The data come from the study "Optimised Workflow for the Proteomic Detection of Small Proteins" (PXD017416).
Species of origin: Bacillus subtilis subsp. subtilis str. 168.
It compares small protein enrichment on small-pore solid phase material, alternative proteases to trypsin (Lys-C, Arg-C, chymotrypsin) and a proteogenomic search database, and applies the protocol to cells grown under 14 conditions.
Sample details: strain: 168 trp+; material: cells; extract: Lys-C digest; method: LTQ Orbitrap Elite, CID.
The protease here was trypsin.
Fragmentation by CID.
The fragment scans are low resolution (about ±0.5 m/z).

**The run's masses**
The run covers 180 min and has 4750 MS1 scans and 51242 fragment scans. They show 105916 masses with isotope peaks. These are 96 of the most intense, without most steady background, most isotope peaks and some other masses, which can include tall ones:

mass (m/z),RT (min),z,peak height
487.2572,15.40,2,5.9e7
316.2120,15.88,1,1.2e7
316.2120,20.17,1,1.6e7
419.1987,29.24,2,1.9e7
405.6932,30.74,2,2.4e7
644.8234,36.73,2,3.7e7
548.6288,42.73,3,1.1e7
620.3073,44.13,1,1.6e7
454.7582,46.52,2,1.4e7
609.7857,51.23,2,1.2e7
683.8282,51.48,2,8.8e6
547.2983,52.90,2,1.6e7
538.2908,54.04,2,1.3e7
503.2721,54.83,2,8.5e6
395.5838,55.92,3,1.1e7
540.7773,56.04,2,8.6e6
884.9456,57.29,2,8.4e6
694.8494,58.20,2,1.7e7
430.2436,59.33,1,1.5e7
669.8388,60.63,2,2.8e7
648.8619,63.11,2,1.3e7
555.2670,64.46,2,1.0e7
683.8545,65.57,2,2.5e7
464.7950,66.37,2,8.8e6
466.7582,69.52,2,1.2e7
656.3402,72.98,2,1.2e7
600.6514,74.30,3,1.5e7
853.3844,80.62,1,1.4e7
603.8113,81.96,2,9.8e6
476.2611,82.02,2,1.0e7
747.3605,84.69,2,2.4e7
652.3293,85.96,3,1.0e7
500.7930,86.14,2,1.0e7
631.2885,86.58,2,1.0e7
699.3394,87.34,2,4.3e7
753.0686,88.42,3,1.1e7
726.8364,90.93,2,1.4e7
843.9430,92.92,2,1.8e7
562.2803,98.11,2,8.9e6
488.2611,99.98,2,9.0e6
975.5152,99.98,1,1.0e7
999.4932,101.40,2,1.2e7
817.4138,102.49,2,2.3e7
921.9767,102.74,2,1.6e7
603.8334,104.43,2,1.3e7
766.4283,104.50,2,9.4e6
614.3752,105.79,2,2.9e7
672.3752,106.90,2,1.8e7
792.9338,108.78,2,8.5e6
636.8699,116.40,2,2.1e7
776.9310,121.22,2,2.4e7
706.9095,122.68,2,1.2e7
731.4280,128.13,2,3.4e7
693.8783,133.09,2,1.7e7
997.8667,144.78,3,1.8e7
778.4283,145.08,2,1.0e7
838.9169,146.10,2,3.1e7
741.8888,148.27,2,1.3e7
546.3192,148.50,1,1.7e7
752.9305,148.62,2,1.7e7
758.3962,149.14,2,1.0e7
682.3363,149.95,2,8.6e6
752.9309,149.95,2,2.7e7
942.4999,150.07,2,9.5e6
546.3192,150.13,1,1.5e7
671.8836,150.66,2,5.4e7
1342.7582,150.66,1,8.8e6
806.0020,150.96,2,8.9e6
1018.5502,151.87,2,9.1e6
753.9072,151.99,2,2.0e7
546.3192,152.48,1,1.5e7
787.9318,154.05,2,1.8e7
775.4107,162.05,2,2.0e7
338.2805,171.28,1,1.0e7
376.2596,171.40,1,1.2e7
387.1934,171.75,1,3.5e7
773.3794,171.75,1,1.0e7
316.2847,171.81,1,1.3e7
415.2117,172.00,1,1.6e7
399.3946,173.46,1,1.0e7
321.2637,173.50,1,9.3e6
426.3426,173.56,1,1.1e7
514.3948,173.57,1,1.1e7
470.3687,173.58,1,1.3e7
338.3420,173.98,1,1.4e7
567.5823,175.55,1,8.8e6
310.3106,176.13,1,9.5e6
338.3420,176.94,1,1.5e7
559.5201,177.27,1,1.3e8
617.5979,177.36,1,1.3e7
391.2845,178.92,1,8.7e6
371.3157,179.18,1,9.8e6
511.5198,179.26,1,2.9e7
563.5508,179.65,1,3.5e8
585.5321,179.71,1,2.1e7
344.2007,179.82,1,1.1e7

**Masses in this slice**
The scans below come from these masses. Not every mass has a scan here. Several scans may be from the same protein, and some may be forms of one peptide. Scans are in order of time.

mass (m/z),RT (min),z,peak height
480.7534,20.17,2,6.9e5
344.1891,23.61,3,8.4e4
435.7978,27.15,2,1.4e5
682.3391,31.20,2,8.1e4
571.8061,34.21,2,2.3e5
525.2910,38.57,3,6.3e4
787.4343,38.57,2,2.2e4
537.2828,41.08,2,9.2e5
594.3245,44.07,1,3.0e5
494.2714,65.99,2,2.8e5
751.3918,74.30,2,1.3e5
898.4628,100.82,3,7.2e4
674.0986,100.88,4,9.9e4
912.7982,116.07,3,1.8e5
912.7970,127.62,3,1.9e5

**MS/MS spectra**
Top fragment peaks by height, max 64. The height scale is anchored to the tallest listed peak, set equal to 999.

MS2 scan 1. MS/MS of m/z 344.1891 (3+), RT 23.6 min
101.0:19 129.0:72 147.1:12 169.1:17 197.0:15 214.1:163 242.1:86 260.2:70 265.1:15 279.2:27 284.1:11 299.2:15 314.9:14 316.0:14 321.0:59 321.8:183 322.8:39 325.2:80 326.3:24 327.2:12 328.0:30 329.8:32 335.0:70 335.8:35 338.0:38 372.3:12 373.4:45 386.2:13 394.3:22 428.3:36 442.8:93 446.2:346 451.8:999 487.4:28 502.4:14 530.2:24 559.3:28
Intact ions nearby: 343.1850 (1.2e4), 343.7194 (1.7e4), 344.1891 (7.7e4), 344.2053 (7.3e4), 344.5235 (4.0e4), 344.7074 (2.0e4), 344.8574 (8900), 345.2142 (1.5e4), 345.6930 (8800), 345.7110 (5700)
Fragment ions:
y(2) +LK 260.2
y(3) +L 373.4
y(6)^2 +REE 394.3
y(7)^2 +D 451.8
y(8)^2 +A 487.4
y(8)^3 325.2
b(2) +GA 129.0
b(6)^2 329.8
y(2)-H2O 242.1
b(8)^2 or y(7)-H2O^2 442.8
Possible peptides:
  GADREELLK [99%]
From: UPF0223 protein YktA (yktA, Q45497)

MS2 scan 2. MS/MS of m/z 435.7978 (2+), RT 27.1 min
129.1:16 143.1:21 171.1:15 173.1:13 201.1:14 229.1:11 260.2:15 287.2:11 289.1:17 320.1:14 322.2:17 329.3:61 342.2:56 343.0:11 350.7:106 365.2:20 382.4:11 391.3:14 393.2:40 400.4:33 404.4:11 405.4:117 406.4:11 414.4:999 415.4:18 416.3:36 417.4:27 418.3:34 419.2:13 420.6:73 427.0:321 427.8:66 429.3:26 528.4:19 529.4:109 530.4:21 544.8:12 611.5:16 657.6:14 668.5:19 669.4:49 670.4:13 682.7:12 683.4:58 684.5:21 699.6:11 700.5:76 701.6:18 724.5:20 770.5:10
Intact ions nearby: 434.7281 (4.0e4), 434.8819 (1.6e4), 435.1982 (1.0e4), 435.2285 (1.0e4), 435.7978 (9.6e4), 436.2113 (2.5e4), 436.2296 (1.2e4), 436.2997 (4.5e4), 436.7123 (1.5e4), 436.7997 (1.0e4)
Fragment ions:
y(3) +RLK 416.3
y(4) +I 529.4
y(5) +K(carb) 700.5
y(5)^2 350.7
y(6)^2 +V 400.4
b(3) +AVK(carb) 342.2
y(5)-NH3 683.4
a(2) 143.1
precursor-H2O^2 427.0
y(4) 13C 530.4
y(5)-NH3 13C 684.5
y(5) 13C 701.6
Possible peptides:
  AVK(carb)IRLK [90%]
From: Small ribosomal subunit protein bS16 (rpsP, P21474)

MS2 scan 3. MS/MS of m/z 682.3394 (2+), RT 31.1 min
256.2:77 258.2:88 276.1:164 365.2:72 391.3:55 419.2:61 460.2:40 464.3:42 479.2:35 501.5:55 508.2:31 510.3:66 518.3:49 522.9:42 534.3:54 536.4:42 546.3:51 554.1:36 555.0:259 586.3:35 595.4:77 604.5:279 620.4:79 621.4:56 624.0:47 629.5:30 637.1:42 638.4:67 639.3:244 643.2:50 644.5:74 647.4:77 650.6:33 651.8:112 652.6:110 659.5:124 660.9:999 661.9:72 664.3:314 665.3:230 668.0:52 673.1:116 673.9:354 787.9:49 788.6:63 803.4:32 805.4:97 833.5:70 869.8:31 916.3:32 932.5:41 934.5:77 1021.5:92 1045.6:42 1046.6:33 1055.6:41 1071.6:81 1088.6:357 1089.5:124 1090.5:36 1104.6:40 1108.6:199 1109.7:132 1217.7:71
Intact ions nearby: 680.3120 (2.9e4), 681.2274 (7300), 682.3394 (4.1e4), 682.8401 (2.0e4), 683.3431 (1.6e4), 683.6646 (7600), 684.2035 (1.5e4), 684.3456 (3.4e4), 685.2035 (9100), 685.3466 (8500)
Fragment ions:
y(2) +EK 276.1
y(3) +D 391.3
y(5) +TK 620.4
y(7) +QG 805.4
y(8) +E 934.5
y(9) +S 1021.5
y(10) +S 1108.6
y(10)^2 555.0
y(11)^2 +V 604.5
b(2) +(carb)-LV 256.2
b(10) 1088.6
b(11) +E 1217.7
y(2)-H2O 258.2
b(10)-NH3 1071.6
y(6)-H2O or a(6) 659.5
b(10) 13C 1089.5
y(10) 13C 1109.7
Possible peptides:
  (carb)-LVSSEQGTKDEK [90%]
From: Dihydrofolate reductase (dfrA, P11045)

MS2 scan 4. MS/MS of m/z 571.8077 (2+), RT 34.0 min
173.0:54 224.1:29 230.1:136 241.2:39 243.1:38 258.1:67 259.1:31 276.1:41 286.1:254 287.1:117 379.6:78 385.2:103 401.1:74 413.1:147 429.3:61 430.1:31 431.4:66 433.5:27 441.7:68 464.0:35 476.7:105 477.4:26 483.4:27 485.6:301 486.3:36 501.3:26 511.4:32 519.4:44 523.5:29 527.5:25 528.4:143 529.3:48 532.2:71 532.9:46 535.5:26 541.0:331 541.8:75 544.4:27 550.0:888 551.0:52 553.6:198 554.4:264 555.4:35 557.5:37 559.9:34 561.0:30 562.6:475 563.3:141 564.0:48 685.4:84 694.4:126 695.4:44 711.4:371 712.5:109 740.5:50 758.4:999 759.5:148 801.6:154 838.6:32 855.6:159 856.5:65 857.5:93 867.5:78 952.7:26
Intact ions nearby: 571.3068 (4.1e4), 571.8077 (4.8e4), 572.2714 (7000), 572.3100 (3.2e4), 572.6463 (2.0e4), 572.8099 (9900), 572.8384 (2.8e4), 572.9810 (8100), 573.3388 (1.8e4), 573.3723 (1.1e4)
Fragment ions:
y(2) +EK 276.1
y(7) 758.4
y(8) +V 857.5
y(8)^2 429.3
b(1) +(carb)-E 173.0
b(2) +I 286.1
b(3) +V 385.2
b(8) 867.5
y(7)-H2O 740.5
precursor-H2O^2 562.6
y(7) 13C 759.5
Possible peptides:
  (carb)-EIVPGKAEEK [85%]
From: UPF0223 protein YktA (yktA, Q45497)

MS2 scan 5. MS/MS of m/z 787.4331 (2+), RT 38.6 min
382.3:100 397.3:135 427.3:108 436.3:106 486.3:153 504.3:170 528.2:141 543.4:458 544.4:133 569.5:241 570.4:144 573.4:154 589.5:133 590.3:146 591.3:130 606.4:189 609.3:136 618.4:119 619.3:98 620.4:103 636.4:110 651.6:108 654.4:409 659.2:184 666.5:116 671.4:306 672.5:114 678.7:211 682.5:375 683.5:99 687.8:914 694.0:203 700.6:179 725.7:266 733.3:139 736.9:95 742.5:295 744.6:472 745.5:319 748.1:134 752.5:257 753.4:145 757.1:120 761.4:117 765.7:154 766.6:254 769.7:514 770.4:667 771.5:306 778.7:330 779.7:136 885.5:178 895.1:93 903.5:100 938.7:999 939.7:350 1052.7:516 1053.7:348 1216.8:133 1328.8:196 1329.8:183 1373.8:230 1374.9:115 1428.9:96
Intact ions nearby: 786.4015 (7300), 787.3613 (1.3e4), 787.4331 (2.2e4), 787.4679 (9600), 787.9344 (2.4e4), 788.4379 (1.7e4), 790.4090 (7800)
Fragment ions:
y(5) 543.4
y(6) +K 671.4
y(7) +A 742.5
y(9) +PV 938.7
y(10) +N 1052.7
y(12)^2 +TY 659.2
y(13) +G 1373.8
y(13)^2 687.8
b(6) 636.4
b(7) +P 733.3
b(9) +VA 903.5
b(13) 1328.8
y(6)-NH3 654.4
b(5)-H2O 504.3
b(6)-H2O 618.4
b(9)-H2O 885.5
precursor-H2O^2 778.7
y(5) 13C 544.4
y(6) 13C 672.5
y(9) 13C 939.7
y(10) 13C 1053.7
b(13) 13C 1329.8
y(13) 13C 1374.9
Possible peptides:
  TVGTYNPVAKPAEVK [99%]
From: Small ribosomal subunit protein bS16 (rpsP, P21474)

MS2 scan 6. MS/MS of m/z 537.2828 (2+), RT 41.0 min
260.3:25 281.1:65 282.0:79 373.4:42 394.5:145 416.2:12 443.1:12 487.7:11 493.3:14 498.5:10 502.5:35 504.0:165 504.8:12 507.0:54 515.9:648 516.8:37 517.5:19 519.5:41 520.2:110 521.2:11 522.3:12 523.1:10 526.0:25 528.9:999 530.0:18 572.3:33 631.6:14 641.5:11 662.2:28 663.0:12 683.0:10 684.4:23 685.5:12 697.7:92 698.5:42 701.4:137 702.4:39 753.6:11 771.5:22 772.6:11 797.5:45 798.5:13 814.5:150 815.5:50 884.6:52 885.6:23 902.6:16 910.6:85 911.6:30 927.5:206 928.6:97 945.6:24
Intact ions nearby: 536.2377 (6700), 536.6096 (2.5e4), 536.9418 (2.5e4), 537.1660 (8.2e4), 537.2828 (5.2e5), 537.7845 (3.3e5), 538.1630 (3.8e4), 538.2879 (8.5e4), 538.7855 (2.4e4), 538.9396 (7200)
Compared with scan 1, the neutral mass is about 43.01 Da heavier. Recurring here: that scan's y(2), y(3) and y(6)^2.
Fragment ions:
y(2) +LK 260.3
y(3) +L 373.4
y(4) +E 502.5
y(6)^2 +RE 394.5
b(5) 572.3
b(6) +E 701.4
b(7) +L 814.5
b(8) +L 927.5
y(7)-H2O 884.6
b(6)-NH3 684.4
b(7)-NH3 797.5
b(8)-NH3 910.6
b(6)-NH3 13C 685.5
b(6) 13C 702.4
b(7)-NH3 13C 798.5
b(7) 13C 815.5
b(8)-NH3 13C 911.6
b(8) 13C 928.6
Possible peptides:
  (carb)-GADREELLK [85%]
From: UPF0223 protein YktA (yktA, Q45497)

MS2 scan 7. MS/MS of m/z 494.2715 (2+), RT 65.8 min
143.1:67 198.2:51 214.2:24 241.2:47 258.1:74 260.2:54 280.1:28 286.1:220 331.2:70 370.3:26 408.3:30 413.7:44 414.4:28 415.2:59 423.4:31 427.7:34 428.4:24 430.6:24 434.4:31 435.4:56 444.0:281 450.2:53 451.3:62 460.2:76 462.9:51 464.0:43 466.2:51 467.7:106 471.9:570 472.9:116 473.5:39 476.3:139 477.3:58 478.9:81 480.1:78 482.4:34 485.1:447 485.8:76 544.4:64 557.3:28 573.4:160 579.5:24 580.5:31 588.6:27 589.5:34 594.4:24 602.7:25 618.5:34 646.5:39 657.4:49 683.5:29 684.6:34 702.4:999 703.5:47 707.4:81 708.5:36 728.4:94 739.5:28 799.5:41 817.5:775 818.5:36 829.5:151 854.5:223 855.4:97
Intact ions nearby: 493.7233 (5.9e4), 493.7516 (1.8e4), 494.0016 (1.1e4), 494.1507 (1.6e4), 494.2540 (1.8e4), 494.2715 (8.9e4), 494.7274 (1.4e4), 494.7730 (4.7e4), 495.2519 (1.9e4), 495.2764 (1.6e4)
Fragment ions:
y(2) +LK 260.2
y(3) +A 331.2
y(5) +EL 573.4
y(6) +E 702.4
y(7) +D 817.5
b(2) +(cam)-ID 286.1
b(3) +E 415.2
b(4) +E 544.4
b(5) +L 657.4
b(6) +A 728.4
y(7)-H2O 799.5
a(1) 143.1
a(2) 258.1
precursor-H2O^2 485.1
y(6) 13C 703.5
y(7) 13C 818.5
Possible peptides:
  (cam)-IDEELALK [80%]
From: Small ribosomal subunit protein bS16 (rpsP, P21474), if the peptide is right

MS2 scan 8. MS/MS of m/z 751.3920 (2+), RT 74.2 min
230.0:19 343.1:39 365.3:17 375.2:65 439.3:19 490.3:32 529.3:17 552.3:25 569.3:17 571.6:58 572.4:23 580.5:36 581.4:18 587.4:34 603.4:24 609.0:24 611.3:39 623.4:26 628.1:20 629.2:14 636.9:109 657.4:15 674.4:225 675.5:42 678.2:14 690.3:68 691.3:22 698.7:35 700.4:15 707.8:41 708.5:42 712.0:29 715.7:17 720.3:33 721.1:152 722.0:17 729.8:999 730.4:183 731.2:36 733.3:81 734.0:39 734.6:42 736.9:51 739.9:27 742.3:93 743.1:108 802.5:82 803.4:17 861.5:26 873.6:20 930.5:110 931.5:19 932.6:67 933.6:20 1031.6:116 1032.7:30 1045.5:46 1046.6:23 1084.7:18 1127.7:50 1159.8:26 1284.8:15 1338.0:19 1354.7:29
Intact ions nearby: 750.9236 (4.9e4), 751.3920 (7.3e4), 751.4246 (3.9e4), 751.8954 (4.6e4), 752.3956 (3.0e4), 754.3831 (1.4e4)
Fragment ions:
y(3) +TVR 375.2
y(4) +D 490.3
y(6) +PS 674.4
y(7) +K 802.5
y(8) +A 873.6
y(9) +G 930.5
y(10) +T 1031.6
y(11) +Q 1159.8
y(11)^2 580.5
y(12)^2 +L 636.9
b(2) +(carb)-WL 343.1
b(6) 700.4
b(10) 1127.7
b(5)-H2O 611.3
precursor-H2O^2 742.3
y(6) 13C 675.5
y(7) 13C 803.4
y(9) 13C 931.5
y(10) 13C 1032.7
Possible peptides:
  (carb)-WLQTGAKPSDTVR [90%]
From: Small ribosomal subunit protein bS16 (rpsP, P21474)

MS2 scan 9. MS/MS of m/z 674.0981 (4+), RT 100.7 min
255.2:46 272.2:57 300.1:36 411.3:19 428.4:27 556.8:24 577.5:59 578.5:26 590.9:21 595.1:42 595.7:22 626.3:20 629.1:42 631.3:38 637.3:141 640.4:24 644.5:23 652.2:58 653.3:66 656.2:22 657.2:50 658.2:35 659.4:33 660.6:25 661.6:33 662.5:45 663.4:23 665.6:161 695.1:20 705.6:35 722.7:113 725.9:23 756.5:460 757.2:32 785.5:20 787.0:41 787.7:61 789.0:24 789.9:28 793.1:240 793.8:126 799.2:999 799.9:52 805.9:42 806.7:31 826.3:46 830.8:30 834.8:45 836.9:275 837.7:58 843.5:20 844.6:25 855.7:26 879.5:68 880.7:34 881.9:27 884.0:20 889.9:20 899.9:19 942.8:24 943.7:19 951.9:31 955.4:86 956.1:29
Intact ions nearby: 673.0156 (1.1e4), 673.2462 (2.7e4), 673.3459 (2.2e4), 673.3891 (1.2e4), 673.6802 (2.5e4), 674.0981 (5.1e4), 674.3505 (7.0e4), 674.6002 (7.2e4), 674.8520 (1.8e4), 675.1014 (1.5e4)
Fragment ions:
y(5) 577.5
y(8) +SSQ 879.5
y(17)^2 955.4
y(17)^3 637.3
y(20)^3 +GAK 722.7
y(21)^3 +T 756.5
y(22)^3 +Q 799.2
y(23)^3 +L 836.9
b(2) +WL 300.1
b(3) +Q 428.4
b(6) +TGA 657.2
b(7) +K 785.5
y(5) 13C 578.5
Possible peptides:
  WLQTGAKPSDTVRNLFSSQGIMEK [99%]
From: Small ribosomal subunit protein bS16 (rpsP, P21474)

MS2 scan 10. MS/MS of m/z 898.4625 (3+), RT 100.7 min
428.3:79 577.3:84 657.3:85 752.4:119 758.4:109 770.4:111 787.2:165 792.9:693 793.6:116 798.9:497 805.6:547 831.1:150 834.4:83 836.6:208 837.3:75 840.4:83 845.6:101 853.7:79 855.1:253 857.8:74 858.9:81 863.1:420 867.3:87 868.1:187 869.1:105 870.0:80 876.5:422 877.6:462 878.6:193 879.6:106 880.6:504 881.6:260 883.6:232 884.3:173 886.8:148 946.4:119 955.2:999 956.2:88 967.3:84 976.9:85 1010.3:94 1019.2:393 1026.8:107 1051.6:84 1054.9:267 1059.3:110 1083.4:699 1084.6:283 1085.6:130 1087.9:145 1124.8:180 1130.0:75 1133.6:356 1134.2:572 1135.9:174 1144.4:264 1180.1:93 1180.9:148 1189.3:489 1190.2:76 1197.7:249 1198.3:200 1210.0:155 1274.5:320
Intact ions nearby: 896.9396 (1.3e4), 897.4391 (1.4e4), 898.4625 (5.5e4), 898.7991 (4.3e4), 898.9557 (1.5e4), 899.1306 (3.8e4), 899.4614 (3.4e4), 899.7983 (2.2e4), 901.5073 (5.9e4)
Same neutral mass as scan 9, at another charge and at about the same time. Shared peaks include that scan's b(3), b(6), y(5), y(17)^2, y(22)^3 and y(23)^3.
Fragment ions:
y(5) 577.3
y(14)^2 805.6
y(15)^2 +D 863.1
y(17)^2 +PS 955.2
y(18)^2 +K 1019.2
y(19)^2 +A 1054.9
y(20)^2 +G 1083.4
y(21)^2 +T 1133.6
y(22)^2 +Q 1197.7
y(22)^3 798.9
y(23)^3 +L 836.6
b(3) +WLQ 428.3
b(6) +TGA 657.3
b(15)^2 834.4
b(19)^2 1059.3
b(20)^2 +G 1087.9
b(21)^2 +I 1144.4
b(22)^2 +M 1210.0
b(23)^2 +E 1274.5
y(15)-H2O^2 853.7
Possible peptides:
  WLQTGAKPSDTVRNLFSSQGIMEK [99%]
From: Small ribosomal subunit protein bS16 (rpsP, P21474)

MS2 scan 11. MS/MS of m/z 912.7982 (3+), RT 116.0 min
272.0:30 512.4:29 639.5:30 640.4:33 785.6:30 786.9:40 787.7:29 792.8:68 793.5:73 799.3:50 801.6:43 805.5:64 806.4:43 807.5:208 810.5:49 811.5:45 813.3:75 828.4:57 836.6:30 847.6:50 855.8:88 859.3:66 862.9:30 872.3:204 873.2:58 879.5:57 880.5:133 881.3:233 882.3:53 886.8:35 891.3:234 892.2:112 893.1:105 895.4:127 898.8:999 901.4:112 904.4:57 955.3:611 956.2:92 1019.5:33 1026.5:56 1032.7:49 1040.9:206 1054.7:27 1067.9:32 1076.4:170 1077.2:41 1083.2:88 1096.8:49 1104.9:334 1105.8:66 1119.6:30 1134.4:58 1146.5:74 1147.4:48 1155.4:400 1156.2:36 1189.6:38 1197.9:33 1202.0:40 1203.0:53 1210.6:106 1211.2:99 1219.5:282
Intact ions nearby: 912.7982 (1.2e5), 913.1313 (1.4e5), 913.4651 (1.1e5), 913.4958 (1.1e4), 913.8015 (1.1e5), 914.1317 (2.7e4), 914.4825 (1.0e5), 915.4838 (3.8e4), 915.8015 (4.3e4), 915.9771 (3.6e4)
Compared with scan 10, the neutral mass is about 43.01 Da heavier. The peaks in common include scan 10's y(14)^2, y(15)^2 and y(17)^2. Moved by the same mass, divided by the ion's charge: scan 10's b(15)^2 to 855.8, y(18)^2 to 1040.9, y(19)^2 to 1076.4, y(20)^2 to 1104.9, y(21)^2 to 1155.4.
Fragment ions:
y(8) 879.5
y(9) +F 1026.5
y(14)^2 805.5
y(15)^2 +D 862.9
y(17)^2 +PS 955.3
y(18)^2 +K(carb) 1040.9
y(19)^2 +A 1076.4
y(20)^2 +G 1104.9
y(21)^2 +T 1155.4
y(22)^2 +Q 1219.5
b(7) 828.4
b(15)^2 855.8
b(6)-NH3 640.4
b(7)-H2O 810.5
Possible peptides:
  WLQTGAK(carb)PSDTVRNLFSSQGIMEK [90%]
From: Small ribosomal subunit protein bS16 (rpsP, P21474)

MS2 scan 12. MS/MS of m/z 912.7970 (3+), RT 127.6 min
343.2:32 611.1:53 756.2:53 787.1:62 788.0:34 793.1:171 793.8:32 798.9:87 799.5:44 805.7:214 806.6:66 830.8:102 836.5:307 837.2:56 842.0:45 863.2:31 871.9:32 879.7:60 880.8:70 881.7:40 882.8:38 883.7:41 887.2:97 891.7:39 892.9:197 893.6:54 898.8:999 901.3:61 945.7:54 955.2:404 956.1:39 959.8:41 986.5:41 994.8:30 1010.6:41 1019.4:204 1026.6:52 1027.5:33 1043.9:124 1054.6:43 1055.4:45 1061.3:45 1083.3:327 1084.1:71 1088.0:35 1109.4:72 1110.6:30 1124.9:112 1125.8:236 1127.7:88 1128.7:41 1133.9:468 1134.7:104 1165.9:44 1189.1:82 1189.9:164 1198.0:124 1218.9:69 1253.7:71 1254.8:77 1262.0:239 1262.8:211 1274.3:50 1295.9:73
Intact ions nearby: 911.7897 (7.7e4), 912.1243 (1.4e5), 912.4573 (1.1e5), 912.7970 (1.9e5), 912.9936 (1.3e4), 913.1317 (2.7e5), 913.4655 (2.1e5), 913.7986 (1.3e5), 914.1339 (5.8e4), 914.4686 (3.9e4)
The same precursor as scan 11, but 12 min later. A modification may sit on another residue here, which would move the fragments between the two sites. Recurring here: that scan's y(9), y(14)^2 and y(17)^2.
Fragment ions:
y(9) 1026.6
y(11) +NL 1253.7
y(14)^2 +TVR 805.7
y(17)^2 +PSD 955.2
y(18)^2 +K 1019.4
y(19)^2 +A 1054.6
y(20)^2 +G 1083.3
y(21)^2 +T 1133.9
y(22)^2 +Q 1198.0
y(22)^3 798.9
y(23)^3 +L 836.5
b(2) +(carb)-WL 343.2
b(10) 1127.7
b(14)^2 799.5
b(21)^2 1165.9
b(23)^2 +ME 1295.9
y(22)-H2O^3 or y(22)-NH3^3 793.1
y(23)-H2O^3 or y(23)-NH3^3 830.8
y(21)-H2O^2 or y(21)-NH3^2 1124.9
y(9) 13C 1027.5
b(10) 13C 1128.7
Possible peptides:
  (carb)-WLQTGAKPSDTVRNLFSSQGIMEK [85%]
From: Small ribosomal subunit protein bS16 (rpsP, P21474)

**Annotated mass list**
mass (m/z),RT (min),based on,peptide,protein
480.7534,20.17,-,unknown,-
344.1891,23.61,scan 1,GADREELLK,yktA
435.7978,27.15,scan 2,AVK(carb)IRLK,rpsP
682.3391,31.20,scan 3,(carb)-LVSSEQGTKDEK,dfrA
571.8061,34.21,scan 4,(carb)-EIVPGKAEEK,yktA
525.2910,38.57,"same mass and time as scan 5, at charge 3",TVGTYNPVAKPAEVK,rpsP
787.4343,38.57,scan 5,TVGTYNPVAKPAEVK,rpsP
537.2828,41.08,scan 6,(carb)-GADREELLK,yktA
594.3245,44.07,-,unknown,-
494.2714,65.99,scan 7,(cam)-IDEELALK (uncertain),"rpsP, if the peptide is right"
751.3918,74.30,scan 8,(carb)-WLQTGAKPSDTVR,rpsP
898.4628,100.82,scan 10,WLQTGAKPSDTVRNLFSSQGIMEK,rpsP
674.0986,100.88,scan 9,WLQTGAKPSDTVRNLFSSQGIMEK,rpsP
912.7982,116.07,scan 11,WLQTGAK(carb)PSDTVRNLFSSQGIMEK,rpsP
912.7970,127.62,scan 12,(carb)-WLQTGAKPSDTVRNLFSSQGIMEK,rpsP

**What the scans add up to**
- Scans 1, 4 and 6: 2 peptides of UPF0223 protein YktA (yktA, Q45497). These scans cover residues 33-41 and 48-57 of its 88 residues.
- Scans 2, 5, 8, 9, 10, 11 and 12: 4 peptides of Small ribosomal subunit protein bS16 (rpsP, P21474). These scans cover residues 2-8, 36-50 and 59-82 of its 90 residues. Scan 7 may belong here too.